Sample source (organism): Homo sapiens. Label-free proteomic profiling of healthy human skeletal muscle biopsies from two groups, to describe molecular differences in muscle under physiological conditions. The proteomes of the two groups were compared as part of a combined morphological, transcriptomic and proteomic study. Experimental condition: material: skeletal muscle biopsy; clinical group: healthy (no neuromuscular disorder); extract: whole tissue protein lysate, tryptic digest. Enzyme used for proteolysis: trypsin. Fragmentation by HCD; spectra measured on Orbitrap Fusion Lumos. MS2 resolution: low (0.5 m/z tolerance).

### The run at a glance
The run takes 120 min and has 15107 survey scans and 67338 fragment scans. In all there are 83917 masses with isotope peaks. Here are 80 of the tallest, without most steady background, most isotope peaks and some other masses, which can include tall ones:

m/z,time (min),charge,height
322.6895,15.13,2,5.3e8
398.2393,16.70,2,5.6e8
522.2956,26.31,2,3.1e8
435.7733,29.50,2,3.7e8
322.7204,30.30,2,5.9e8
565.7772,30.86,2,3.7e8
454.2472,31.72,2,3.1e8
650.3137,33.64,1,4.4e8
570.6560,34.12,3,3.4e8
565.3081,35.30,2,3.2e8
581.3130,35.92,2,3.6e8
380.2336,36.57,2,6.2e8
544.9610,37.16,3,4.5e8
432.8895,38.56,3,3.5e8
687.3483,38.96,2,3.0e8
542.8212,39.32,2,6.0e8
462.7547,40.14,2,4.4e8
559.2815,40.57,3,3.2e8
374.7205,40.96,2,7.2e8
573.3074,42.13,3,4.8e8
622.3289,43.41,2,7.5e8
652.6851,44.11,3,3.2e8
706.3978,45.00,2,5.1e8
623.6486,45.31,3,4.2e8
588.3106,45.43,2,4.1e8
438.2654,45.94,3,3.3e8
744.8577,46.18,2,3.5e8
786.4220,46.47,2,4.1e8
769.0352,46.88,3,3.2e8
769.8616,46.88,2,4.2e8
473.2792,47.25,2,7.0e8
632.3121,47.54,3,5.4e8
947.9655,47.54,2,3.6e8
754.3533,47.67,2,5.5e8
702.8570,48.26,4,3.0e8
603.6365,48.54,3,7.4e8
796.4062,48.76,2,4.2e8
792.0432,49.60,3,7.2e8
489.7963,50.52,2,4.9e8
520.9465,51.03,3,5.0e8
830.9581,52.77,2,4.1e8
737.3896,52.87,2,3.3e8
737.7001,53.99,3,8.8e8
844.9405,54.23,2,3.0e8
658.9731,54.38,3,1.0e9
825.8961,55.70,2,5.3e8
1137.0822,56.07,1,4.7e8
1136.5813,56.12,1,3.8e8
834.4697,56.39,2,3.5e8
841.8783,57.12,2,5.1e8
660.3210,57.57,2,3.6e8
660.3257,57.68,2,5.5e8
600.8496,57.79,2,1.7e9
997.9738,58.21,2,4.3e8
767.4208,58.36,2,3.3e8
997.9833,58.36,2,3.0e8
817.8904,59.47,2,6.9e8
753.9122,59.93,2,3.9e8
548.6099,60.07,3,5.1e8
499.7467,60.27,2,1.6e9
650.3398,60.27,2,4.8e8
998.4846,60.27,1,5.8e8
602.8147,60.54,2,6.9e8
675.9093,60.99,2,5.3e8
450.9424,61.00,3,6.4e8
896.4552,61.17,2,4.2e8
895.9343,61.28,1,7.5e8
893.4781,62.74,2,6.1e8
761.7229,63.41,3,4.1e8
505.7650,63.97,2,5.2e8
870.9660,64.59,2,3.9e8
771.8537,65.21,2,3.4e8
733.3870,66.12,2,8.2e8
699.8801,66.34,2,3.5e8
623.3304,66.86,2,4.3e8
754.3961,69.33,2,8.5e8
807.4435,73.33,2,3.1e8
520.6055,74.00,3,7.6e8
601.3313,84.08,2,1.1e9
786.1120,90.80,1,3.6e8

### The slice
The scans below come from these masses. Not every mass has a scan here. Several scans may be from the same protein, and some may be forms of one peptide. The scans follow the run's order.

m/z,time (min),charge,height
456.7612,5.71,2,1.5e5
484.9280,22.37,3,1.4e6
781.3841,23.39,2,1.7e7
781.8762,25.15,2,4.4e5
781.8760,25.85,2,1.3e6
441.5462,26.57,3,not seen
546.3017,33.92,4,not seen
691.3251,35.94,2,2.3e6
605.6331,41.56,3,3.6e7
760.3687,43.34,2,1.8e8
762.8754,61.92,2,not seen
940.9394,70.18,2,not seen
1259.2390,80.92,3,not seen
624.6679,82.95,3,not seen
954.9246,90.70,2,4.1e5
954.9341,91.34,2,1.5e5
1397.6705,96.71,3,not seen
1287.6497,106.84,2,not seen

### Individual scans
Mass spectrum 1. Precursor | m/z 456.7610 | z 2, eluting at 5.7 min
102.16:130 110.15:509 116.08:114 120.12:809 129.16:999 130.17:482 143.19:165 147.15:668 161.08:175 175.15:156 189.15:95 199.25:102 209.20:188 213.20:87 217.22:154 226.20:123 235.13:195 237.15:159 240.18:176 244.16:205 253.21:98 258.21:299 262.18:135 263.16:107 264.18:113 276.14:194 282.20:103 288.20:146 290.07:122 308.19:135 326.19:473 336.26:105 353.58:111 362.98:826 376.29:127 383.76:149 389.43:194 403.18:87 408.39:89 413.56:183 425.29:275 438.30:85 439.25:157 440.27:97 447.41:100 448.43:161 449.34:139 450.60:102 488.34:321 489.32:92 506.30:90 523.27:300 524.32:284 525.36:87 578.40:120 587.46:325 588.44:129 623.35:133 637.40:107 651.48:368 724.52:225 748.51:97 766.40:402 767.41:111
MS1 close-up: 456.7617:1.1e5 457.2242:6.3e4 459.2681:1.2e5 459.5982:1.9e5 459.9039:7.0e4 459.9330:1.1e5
Ranked matches:
1. STHVVLEK [99%]
Fragment ions: 147.15 = y1+ +K, 276.14 = y2+ +E, 488.34 = y4+ +VL, 587.46 = y5+ +V, 724.52 = y6+ +H, 362.98 = y6++, 189.15 = b2+ +ST, 326.19 = b3+ +H, 425.29 = b4+ +V, 637.40 = b6+ +VL, 766.40 = b7+ +E, 129.16 = y1-H2O+, 258.21 = y2-H2O+, 308.19 = b3-H2O+, 506.30 = b5-H2O+, 161.08 = a2+, 110.15 = immonium H, 489.32 = y4+ 13C, 588.44 = y5+ 13C, 767.41 = b7+ 13C

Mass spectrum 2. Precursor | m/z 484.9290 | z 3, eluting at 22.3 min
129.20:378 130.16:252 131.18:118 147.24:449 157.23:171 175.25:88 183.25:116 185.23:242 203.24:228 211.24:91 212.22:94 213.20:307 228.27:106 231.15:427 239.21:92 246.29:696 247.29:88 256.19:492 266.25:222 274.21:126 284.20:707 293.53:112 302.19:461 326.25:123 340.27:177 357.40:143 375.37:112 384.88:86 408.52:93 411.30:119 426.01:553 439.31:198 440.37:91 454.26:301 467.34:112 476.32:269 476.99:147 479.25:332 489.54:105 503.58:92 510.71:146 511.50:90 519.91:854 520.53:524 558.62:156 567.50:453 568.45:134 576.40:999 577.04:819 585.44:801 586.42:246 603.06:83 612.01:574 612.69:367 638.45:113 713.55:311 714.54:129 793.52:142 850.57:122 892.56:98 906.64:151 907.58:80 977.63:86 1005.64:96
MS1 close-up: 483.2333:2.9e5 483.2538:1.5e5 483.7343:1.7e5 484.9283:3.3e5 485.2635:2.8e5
Ranked matches:
1. [Formyl]-DSALSTHKPIEVK [80%]
2. DS[Formyl]ALSTHKPIEVK [5%]
The fragments leave the site open.
Fragment ions (first sequence): 147.24 = y1+ +K, 246.29 = y2+ +V, 375.37 = y3+ +E, 585.44 = y5+ +PI, 713.55 = y6+ +K, 357.40 = y6++, 850.57 = y7+ +H, 426.01 = y7++, 476.32 = y8++ +T, 519.91 = y9++ +S, 576.40 = y10++ +L, 612.01 = y11++ +A, 231.15 = b2+ +[Formyl]-DS, 129.20 = y1-H2O+, 228.27 = y2-H2O+, 603.06 = y11-H2O++, 203.24 = a2+, 274.21 = a3+, 284.20 = b3-H2O+ or y7+++, 302.19 = b3+ or b6++, 479.25 = precursor-H2O+++, 586.42 = y5+ 13C, 714.54 = y6+ 13C

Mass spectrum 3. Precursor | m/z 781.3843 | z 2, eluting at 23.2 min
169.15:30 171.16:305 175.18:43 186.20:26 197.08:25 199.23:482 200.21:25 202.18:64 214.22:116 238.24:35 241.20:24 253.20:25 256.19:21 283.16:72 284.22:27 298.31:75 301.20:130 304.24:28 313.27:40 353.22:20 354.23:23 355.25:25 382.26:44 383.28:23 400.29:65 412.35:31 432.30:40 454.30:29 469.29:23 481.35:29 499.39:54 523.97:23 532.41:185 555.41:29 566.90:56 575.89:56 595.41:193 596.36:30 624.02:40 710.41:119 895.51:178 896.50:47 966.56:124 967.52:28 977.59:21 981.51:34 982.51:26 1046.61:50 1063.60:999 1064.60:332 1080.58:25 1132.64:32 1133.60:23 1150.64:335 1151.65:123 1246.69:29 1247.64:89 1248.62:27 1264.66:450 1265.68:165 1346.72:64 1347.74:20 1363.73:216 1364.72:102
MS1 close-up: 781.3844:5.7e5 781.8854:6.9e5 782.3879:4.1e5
Ranked matches:
1. VVVNSPANADYQER [99%]
Fragment ions: 175.18 = y1+ +R, 304.24 = y2+ +E, 432.30 = y3+ +Q, 595.41 = y4+ +Y, 710.41 = y5+ +D, 895.51 = y7+ +NA, 966.56 = y8+ +A, 1063.60 = y9+ +P, 532.41 = y9++, 1150.64 = y10+ +S, 575.89 = y10++, 1264.66 = y11+ +N, 1363.73 = y12+ +V, 199.23 = b2+ +VV, 298.31 = b3+ +V, 412.35 = b4+ +N, 499.39 = b5+ +S, 1046.61 = y9-NH3+, 1132.64 = y10-H2O+, 1246.69 = y11-H2O+, 1247.64 = y11-NH3+, 1346.72 = y12-NH3+, 481.35 = b5-H2O+, 171.16 = a2+, 896.50 = y7+ 13C, 1064.60 = y9+ 13C, 1151.65 = y10+ 13C, 1248.62 = y11-NH3+ 13C, 1265.68 = y11+ 13C, 1347.74 = y12-NH3+ 13C, 1364.72 = y12+ 13C

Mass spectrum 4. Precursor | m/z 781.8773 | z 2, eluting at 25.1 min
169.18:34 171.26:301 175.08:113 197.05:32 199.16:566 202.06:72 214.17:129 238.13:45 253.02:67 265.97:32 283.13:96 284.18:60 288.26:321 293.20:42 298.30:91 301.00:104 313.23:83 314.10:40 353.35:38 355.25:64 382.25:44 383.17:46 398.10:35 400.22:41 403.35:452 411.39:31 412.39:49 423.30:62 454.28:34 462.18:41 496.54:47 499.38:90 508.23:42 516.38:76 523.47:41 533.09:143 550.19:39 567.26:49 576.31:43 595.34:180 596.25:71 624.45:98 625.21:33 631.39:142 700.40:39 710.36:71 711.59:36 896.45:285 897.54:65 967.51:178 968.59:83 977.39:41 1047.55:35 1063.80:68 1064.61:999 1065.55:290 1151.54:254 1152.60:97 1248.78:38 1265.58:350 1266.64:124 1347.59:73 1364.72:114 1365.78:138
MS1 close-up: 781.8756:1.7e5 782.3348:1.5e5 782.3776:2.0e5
Compared with scan 3, this peptide measures about 0.99 Da heavier. The peaks in common include scan 3's b2+, b3+, b4+, b5+, y1+, y4+, y5+ and y10++.
Ranked matches:
1. VVVNSPAN[Deamidated]ADYQER [90%]
Fragment ions: 175.08 = y1+ +R, 595.34 = y4+ +YQE, 710.36 = y5+ +D, 896.45 = y7+ +N[Deamidated]A, 967.51 = y8+ +A, 1064.61 = y9+ +P, 533.09 = y9++, 1151.54 = y10+ +S, 576.31 = y10++, 1265.58 = y11+ +N, 1364.72 = y12+ +V, 199.16 = b2+ +VV, 298.30 = b3+ +V, 412.39 = b4+ +N, 499.38 = b5+ +S, 968.59 = b10+, 1047.55 = y9-NH3+, 624.45 = y11-H2O++, 1347.59 = y12-NH3+, 171.26 = a2+, 596.25 = y4+ 13C, 897.54 = y7+ 13C, 1065.55 = y9+ 13C, 1152.60 = y10+ 13C, 1266.64 = y11+ 13C

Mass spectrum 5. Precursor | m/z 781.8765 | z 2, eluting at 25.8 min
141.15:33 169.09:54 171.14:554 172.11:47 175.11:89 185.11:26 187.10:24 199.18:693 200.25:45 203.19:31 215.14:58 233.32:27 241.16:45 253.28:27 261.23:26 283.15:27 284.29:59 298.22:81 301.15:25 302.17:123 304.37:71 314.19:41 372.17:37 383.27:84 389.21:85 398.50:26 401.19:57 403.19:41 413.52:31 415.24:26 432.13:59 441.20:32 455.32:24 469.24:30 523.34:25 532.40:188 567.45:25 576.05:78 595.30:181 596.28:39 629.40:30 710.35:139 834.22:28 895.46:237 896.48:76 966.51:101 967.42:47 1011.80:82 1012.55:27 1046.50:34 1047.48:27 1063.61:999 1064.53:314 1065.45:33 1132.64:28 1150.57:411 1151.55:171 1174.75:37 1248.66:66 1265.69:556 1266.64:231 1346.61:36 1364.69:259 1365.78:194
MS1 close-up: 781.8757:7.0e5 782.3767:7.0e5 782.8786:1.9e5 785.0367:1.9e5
The same precursor as scan 4. A modification may sit on another residue here, which would move the fragments between the two sites. The peaks in common include that scan's b2+, b3+, y1+, y4+, y5+, y10++, y11+ and y12+.
Ranked matches:
1. VVVN[Deamidated]SPANADYQER [85%]
2. VVVNSPAN[Deamidated]ADYQER [5%]
The fragments leave the site open.
Fragment ions (first sequence): 175.11 = y1+ +R, 595.30 = y4+ +YQE, 710.35 = y5+ +D, 895.46 = y7+ +NA, 966.51 = y8+ +A, 1063.61 = y9+ +P, 532.40 = y9++, 1150.57 = y10+ +S, 576.05 = y10++, 1265.69 = y11+ +N[Deamidated], 1364.69 = y12+ +V, 199.18 = b2+ +VV, 298.22 = b3+ +V, 415.24 = y3-NH3+, 1046.50 = y9-NH3+, 1132.64 = y10-H2O+, 1248.66 = y11-NH3+, 1346.61 = y12-H2O+, 171.14 = a2+, 596.28 = y4+ 13C, 896.48 = y7+ 13C, 967.42 = y8+ 13C, 1047.48 = y9-NH3+ 13C, 1064.53 = y9+ 13C, 1151.55 = y10+ 13C, 1266.64 = y11+ 13C, 1365.78 = y12+ 13C

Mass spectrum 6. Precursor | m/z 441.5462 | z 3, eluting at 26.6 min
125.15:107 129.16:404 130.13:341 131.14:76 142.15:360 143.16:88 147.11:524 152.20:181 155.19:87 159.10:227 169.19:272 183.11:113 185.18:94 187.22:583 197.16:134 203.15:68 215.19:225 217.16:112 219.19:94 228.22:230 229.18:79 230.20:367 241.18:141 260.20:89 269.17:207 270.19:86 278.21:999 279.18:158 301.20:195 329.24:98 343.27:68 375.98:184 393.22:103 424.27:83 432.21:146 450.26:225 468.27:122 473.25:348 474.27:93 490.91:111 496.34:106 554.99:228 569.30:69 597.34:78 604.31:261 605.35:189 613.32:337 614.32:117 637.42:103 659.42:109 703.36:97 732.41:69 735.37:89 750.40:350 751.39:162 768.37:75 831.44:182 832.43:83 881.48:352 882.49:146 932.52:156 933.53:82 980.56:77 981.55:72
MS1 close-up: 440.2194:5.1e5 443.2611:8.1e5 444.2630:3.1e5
Ranked matches:
1. DVYDQGGEQAIK [95%]
Fragment ions: 147.11 = y1+ +K, 260.20 = y2+ +I, 230.20 = y4++ +QA, 473.25 = y9++, 554.99 = y10++ +Y, 215.19 = b2+ +DV, 735.37 = b7+, 129.16 = y1-H2O+, 197.16 = b2-H2O+, 187.22 = a2+, 604.31 = y11++ or b5-NH3+

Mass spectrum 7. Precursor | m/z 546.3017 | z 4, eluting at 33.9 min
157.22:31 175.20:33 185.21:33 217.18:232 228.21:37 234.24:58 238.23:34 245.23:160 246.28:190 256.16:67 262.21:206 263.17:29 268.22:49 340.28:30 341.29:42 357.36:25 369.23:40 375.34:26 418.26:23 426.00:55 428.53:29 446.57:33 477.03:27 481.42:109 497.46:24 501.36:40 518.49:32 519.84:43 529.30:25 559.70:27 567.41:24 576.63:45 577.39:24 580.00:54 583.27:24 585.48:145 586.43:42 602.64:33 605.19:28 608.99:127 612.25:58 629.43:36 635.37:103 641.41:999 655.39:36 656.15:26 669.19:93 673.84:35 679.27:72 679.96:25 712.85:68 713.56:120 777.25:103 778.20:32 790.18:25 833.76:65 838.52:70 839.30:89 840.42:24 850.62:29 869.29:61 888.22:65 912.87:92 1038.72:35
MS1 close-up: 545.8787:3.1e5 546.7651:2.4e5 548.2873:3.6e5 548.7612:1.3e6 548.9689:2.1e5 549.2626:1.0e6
Ranked matches:
1. FNPSALKDSALSTHKPIEVK [99%]
Fragment ions: 246.28 = y2+ +VK, 375.34 = y3+ +E, 585.48 = y5+ +PI, 713.56 = y6+ +K, 850.62 = y7+ +H, 1038.72 = y9+ +ST, 576.63 = y10++ +L, 777.25 = y14++, 869.29 = y16++ +AL, 912.87 = y17++ +S, 608.99 = y17+++, 641.41 = y18+++ +P, 262.21 = b2+ +FN, 635.37 = y18-H2O+++, 341.29 = b3-H2O+, 839.30 = b16-H2O++, 234.24 = a2+, 586.43 = y5+ 13C

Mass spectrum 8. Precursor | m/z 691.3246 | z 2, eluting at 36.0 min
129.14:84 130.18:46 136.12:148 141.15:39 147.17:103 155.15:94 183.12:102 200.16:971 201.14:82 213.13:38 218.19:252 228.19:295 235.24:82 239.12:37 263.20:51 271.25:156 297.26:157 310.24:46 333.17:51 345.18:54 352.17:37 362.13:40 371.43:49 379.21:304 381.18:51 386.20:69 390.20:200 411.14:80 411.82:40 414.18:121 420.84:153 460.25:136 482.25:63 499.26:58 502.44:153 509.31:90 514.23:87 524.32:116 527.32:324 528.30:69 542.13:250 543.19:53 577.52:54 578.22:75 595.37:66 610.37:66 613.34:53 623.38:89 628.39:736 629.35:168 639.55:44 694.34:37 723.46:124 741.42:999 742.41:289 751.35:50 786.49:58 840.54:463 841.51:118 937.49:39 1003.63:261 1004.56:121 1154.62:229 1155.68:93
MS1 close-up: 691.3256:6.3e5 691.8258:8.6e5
Ranked matches:
1. NIC[Trioxidation]YVITHGDAK [90%]
Fragment ions: 147.17 = y1+ +K, 218.19 = y2+ +A, 333.17 = y3+ +D, 390.20 = y4+ +G, 527.32 = y5+ +H, 628.39 = y6+ +T, 741.42 = y7+ +I, 371.43 = y7++, 840.54 = y8+ +V, 420.84 = y8++, 1003.63 = y9+ +Y, 502.44 = y9++, 1154.62 = y10+ +C[Trioxidation], 228.19 = b2+ +NI, 379.21 = b3+ +C[Trioxidation], 542.13 = b4+ +Y, 129.14 = y1-H2O+, 509.31 = y5-H2O+, 610.37 = y6-H2O+, 723.46 = y7-H2O+, 411.82 = y8-H2O++, 362.13 = b3-NH3+, 524.32 = b4-H2O+, 623.38 = b5-H2O+, 200.16 = a2+, 514.23 = a4+, 613.34 = a5+, 136.12 = immonium Y, 528.30 = y5+ 13C, 543.19 = b4+ 13C, 629.35 = y6+ 13C, 742.41 = y7+ 13C, 841.51 = y8+ 13C, 1004.56 = y9+ 13C, 1155.68 = y10+ 13C

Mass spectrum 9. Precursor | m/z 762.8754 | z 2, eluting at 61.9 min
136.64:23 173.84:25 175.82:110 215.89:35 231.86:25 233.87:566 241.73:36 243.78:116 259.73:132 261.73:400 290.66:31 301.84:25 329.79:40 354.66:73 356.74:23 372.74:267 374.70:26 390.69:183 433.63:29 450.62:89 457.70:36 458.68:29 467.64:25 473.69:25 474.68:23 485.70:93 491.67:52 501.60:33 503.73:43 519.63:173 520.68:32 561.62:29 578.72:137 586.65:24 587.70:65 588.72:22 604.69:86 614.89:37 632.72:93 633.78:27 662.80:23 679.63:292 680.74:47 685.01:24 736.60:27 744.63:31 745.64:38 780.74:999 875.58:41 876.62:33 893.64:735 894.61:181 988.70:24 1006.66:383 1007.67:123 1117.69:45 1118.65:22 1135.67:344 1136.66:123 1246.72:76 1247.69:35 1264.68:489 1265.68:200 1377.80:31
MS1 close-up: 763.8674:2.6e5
Ranked matches:
1. FLEELLTTQC[Carbamidomethyl]DR [99%]
Fragment ions: 450.62 = y3+ +C[Carbamidomethyl]DR, 578.72 = y4+ +Q, 679.63 = y5+ +T, 780.74 = y6+ +T, 893.64 = y7+ +L, 1006.66 = y8+ +L, 1135.67 = y9+ +E, 1264.68 = y10+ +E, 390.69 = b3+ +FLE, 519.63 = b4+ +E, 632.72 = b5+ +L, 745.64 = b6+ +L, 433.63 = y3-NH3+, 561.62 = y4-NH3+, 988.70 = y8-H2O+, 501.60 = b4-H2O+, 491.67 = a4+, 604.69 = a5+, 520.68 = b4+ 13C, 633.78 = b5+ 13C, 680.74 = y5+ 13C, 894.61 = y7+ 13C, 1007.67 = y8+ 13C, 1136.66 = y9+ 13C, 1265.68 = y10+ 13C

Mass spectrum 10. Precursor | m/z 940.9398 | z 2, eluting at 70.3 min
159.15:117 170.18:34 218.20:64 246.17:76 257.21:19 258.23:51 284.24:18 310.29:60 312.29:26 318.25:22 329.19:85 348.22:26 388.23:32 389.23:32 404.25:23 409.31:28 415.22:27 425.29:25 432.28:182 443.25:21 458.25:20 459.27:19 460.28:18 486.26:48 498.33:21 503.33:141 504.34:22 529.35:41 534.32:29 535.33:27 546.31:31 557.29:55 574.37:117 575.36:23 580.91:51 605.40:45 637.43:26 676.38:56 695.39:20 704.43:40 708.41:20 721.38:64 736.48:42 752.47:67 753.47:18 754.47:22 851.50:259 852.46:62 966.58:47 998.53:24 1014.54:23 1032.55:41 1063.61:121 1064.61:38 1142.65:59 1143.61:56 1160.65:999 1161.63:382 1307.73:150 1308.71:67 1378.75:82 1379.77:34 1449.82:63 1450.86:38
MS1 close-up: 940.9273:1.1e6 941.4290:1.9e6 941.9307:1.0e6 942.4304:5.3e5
Ranked matches:
1. NMWAAFPPDVGGNVDYK [99%]
Fragment ions: 310.29 = y2+ +YK, 425.29 = y3+ +D, 695.39 = y6+ +GNV, 752.47 = y7+ +G, 851.50 = y8+ +V, 966.58 = y9+ +D, 1063.61 = y10+ +P, 1160.65 = y11+ +P, 580.91 = y11++, 1307.73 = y12+ +F, 1378.75 = y13+ +A, 1449.82 = y14+ +A, 246.17 = b2+ +NM, 432.28 = b3+ +W, 503.33 = b4+ +A, 574.37 = b5+ +A, 721.38 = b6+ +F, 1142.65 = y11-H2O+, 415.22 = b3-NH3+, 486.26 = b4-NH3+, 557.29 = b5-NH3+, 704.43 = b6-NH3+, 218.20 = a2+, 404.25 = a3+, 546.31 = a5+, 159.15 = immonium W, 504.34 = b4+ 13C, 575.36 = b5+ 13C, 753.47 = y7+ 13C, 852.46 = y8+ 13C, 1064.61 = y10+ 13C, 1161.63 = y11+ 13C, 1308.71 = y12+ 13C, 1379.77 = y13+ 13C, 1450.86 = y14+ 13C

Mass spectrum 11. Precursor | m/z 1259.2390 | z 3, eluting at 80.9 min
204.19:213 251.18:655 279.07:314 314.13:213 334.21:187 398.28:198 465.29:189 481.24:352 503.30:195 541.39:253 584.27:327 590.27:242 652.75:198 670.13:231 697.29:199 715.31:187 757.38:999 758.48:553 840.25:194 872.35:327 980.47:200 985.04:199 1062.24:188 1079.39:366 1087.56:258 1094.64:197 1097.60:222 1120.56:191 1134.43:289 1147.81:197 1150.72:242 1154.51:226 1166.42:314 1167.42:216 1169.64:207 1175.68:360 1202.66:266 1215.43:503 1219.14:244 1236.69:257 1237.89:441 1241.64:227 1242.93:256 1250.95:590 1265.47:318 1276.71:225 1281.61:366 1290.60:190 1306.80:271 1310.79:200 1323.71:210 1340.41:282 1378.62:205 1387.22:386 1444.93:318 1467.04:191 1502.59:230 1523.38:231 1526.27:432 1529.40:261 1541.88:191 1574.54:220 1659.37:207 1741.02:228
Ranked matches:
1. MFFDALYDEDVVKEDAFYSWESSKDPAEQ[Deamidated]QGK [50%]
2. MFFDALYDEDVVKEDAFYSWESSKDPAEQQ[Deamidated]GK [20%]
The fragments leave the site open.
Fragment ions (first sequence): 204.19 = y2+ +GK, 590.27 = y5+ +EQ[Deamidated]Q, 1175.68 = y11+, 1166.42 = y20++, 1215.43 = y21++ +V, 1265.47 = y22++ +V, 1387.22 = y24++ +ED, 1444.93 = y25++ +D, 1526.27 = y26++ +Y, 1079.39 = y28+++ +AL, 279.07 = b2+ +MF, 541.39 = b4+ +FD, 1236.69 = b20++, 314.13 = y3-H2O+, 251.18 = a2+, 398.28 = a3+, 1741.02 = y15+ or y30-NH3++

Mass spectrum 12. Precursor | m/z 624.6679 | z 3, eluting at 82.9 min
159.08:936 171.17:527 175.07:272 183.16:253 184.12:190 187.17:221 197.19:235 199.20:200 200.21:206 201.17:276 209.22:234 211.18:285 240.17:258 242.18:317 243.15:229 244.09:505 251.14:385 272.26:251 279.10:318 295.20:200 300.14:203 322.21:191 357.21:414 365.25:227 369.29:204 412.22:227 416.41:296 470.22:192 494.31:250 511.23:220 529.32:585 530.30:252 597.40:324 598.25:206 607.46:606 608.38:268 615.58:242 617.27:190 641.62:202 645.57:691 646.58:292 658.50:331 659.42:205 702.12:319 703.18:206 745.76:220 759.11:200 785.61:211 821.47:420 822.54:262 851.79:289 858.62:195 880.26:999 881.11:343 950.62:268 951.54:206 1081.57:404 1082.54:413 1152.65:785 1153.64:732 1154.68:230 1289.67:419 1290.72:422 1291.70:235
Ranked matches:
1. IGWIIHAMEYELQIR [99%]
Fragment ions: 175.07 = y1+ +R, 416.41 = y3+ +QI, 529.32 = y4+ +L, 658.50 = y5+ +E, 821.47 = y6+ +Y, 950.62 = y7+ +E, 1081.57 = y8+ +M, 1152.65 = y9+ +A, 1289.67 = y10+ +H, 645.57 = y10++, 702.12 = y11++ +I, 851.79 = y13++ +WI, 880.26 = y14++ +G, 171.17 = b2+ +IG, 357.21 = b3+ +W, 470.22 = b4+ +I, 159.08 = immonium W, 530.30 = y4+ 13C, 822.54 = y6+ 13C, 951.54 = y7+ 13C, 1290.72 = y10+ 13C

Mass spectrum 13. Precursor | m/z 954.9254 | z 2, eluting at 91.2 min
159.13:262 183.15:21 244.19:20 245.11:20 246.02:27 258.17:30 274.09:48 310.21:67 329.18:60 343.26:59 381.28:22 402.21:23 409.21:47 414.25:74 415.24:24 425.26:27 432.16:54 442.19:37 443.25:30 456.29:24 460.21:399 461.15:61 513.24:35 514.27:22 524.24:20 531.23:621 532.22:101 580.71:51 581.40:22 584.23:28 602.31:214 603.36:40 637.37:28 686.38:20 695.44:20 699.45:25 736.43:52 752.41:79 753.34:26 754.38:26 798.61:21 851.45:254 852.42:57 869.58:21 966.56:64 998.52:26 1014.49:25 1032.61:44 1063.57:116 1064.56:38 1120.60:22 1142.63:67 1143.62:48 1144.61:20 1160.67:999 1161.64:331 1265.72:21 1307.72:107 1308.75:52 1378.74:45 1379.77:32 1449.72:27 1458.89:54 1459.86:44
Against scan 10, the neutral mass is about 27.97 Da heavier. Recurring here: scan 10's y7+, y8+, y9+, y10+, y11+, y12+, y13+ and y14+. Shifted by that mass: scan 10's b2+ to 274.09, b3+ to 460.21, b4+ to 531.23, b5+ to 602.31.
Ranked matches:
1. [Formyl]-NMWAAFPPDVGGNVDYK [90%]
Fragment ions: 310.21 = y2+ +YK, 425.26 = y3+ +D, 524.24 = y4+ +V, 695.44 = y6+ +GN, 752.41 = y7+ +G, 851.45 = y8+ +V, 966.56 = y9+ +D, 1063.57 = y10+ +P, 1160.67 = y11+ +P, 1307.72 = y12+ +F, 1378.74 = y13+ +A, 1449.72 = y14+ +A, 274.09 = b2+ +[Formyl]-NM, 460.21 = b3+ +W, 531.23 = b4+ +A, 602.31 = b5+ +A, 1142.63 = y11-H2O+, 442.19 = b3-H2O+, 513.24 = b4-H2O+, 584.23 = b5-H2O+, 432.16 = a3+, 159.13 = immonium W, 461.15 = b3+ 13C, 532.22 = b4+ 13C, 603.36 = b5+ 13C, 753.34 = y7+ 13C, 852.42 = y8+ 13C, 1064.56 = y10+ 13C, 1161.64 = y11+ 13C, 1308.75 = y12+ 13C, 1379.77 = y13+ 13C

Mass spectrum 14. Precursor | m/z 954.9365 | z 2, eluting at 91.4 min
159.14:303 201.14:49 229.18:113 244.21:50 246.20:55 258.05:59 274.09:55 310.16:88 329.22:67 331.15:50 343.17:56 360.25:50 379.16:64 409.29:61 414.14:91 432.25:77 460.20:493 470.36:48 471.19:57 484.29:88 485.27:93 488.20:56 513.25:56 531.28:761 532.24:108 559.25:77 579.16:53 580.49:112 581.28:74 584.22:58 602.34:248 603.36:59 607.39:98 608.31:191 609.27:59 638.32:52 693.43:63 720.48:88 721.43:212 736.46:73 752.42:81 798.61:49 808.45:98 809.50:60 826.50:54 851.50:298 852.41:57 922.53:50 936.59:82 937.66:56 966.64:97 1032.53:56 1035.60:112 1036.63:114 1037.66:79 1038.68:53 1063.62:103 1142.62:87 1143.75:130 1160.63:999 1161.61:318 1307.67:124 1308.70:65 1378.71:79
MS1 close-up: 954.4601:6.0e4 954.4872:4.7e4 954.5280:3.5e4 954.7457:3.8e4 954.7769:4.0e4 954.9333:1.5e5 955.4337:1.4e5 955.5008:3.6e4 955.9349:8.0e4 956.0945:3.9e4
The same precursor as scan 13 and at about the same time. Shared peaks include scan 13's y2+, y7+, y8+, y9+, y10+, y11+, y12+ and y13+.
Ranked matches:
1. [Formyl]-NMWAAFPPDVGGNVDYK [90%]
Fragment ions: 310.16 = y2+ +YK, 638.32 = y5+ +NVD, 752.42 = y7+ +GG, 851.50 = y8+ +V, 966.64 = y9+ +D, 1063.62 = y10+ +P, 1160.63 = y11+ +P, 1307.67 = y12+ +F, 1378.71 = y13+ +A, 274.09 = b2+ +[Formyl]-NM, 460.20 = b3+ +W, 531.28 = b4+ +A, 602.34 = b5+ +A, 1142.62 = y11-H2O+, 513.25 = b4-H2O+, 584.22 = b5-H2O+, 246.20 = a2+, 432.25 = a3+, 721.43 = a6+, 159.14 = immonium W, 532.24 = b4+ 13C, 603.36 = b5+ 13C, 852.41 = y8+ 13C, 1161.61 = y11+ 13C, 1308.70 = y12+ 13C

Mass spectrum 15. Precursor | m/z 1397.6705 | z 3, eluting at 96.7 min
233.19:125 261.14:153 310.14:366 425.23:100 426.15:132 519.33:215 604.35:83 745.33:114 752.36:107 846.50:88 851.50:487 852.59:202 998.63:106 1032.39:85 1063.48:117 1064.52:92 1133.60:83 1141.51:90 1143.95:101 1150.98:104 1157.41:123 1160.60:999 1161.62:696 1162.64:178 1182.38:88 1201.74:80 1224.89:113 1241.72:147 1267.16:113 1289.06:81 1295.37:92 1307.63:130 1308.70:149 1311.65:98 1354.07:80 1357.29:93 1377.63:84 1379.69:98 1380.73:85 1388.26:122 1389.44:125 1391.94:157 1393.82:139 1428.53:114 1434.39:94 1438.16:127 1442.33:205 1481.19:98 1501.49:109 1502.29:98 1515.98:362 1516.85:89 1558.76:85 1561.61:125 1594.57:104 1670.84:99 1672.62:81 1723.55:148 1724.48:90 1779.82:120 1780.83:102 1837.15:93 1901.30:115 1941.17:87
Compared with scan 10, this peptide measures about 2310.12 Da heavier. Recurring here: that scan's y2+, y3+, y7+, y8+, y10+, y11+ and y12+.
Ranked matches:
1. FLEELLTTQCDRFSQEEIKNMWAAFPPDVGGNVDYK [90%]
Fragment ions: 310.14 = y2+ +YK, 425.23 = y3+ +D, 752.36 = y7+, 851.50 = y8+ +V, 1063.48 = y10+ +PD, 1160.60 = y11+ +P, 1307.63 = y12+ +F, 1558.76 = y27++, 1837.15 = y32++, 1901.30 = y33++ +E, 261.14 = b2+ +FL, 519.33 = b4+ +EE, 745.33 = b6+ +LL, 846.50 = b7+ +T, 1515.98 = b25++, 1670.84 = b28++ +PPD, 233.19 = a2+, 604.35 = a5+, 1391.94 = precursor-H2O+++, 852.59 = y8+ 13C, 1064.52 = y10+ 13C, 1161.62 = y11+ 13C

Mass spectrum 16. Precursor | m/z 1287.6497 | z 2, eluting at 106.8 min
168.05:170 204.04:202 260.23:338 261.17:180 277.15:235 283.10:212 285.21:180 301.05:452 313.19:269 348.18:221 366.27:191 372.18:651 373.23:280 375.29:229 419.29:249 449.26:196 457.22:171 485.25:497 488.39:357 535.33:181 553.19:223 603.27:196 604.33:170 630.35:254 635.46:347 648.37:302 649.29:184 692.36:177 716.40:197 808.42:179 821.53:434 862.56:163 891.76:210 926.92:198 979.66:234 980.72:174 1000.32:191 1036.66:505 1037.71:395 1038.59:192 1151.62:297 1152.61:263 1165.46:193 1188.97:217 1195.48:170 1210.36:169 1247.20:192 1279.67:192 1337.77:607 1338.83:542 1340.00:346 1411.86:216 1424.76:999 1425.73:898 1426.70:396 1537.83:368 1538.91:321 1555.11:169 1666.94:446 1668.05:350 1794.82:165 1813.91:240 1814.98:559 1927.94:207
Ranked matches:
1. ATQAIYLFELSGEDGGTWFLDLK [99%]
Fragment ions: 260.23 = y2+ +LK, 375.29 = y3+ +D, 488.39 = y4+ +L, 635.46 = y5+ +F, 821.53 = y6+ +W, 979.66 = y8+ +GT, 1036.66 = y9+ +G, 1151.62 = y10+ +D, 1337.77 = y12+ +GE, 1424.76 = y13+ +S, 1537.83 = y14+ +L, 1666.94 = y15+ +E, 1813.91 = y16+ +F, 301.05 = b3+ +ATQ, 372.18 = b4+ +A, 485.25 = b5+ +I, 648.37 = b6+ +Y, 283.10 = b3-H2O+, 630.35 = b6-H2O+, 980.72 = y8+ 13C, 1037.71 = y9+ 13C, 1152.61 = y10+ 13C, 1338.83 = y12+ 13C, 1425.73 = y13+ 13C, 1668.05 = y15+ 13C

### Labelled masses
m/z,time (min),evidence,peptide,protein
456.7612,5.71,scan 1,STHVVLEK,PROB1
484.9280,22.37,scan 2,[Formyl]-DSALSTHKPIEVK (site uncertain),LDB3 (or a close relative)
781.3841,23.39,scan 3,VVVNSPANADYQER,LDB3
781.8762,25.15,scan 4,VVVNSPAN[Deamidated]ADYQER,LDB3
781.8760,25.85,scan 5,VVVN[Deamidated]SPANADYQER (site uncertain),LDB3
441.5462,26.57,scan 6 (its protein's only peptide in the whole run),DVYDQGGEQAIK,DNAJA4 (rests on one peptide)
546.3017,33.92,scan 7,FNPSALKDSALSTHKPIEVK,LDB3 (or a close relative)
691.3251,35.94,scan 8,NIC[Trioxidation]YVITHGDAK,MYL11
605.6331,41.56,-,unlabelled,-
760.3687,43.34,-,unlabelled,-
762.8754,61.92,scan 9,FLEELLTTQC[Carbamidomethyl]DR,MYL11
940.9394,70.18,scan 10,NMWAAFPPDVGGNVDYK,MYL11
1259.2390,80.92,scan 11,MFFDALYDEDVVKEDAFYSWESSKDPAEQ[Deamidated]QGK (uncertain),"EIF4G1, if the peptide is right"
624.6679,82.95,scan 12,IGWIIHAMEYELQIR,PHKB
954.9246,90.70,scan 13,[Formyl]-NMWAAFPPDVGGNVDYK,MYL11
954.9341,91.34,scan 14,[Formyl]-NMWAAFPPDVGGNVDYK,MYL11
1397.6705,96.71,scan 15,FLEELLTTQCDRFSQEEIKNMWAAFPPDVGGNVDYK,MYL11
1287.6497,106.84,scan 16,ATQAIYLFELSGEDGGTWFLDLK,HSDL2

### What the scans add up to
- Scans 2, 3, 4, 5 and 7: 3 peptides of Isoform 2 of LIM domain-binding protein 3 (LDB3, O75112-2). These scans cover residues 108-141 of its 617 residues. 2 of the peptides could also come from a close relative.
- Scans 8, 9, 10, 13, 14 and 15: 4 peptides of Myosin regulatory light chain 11 (MYL11, Q96A32). These scans cover residues 119-166 of its 169 residues.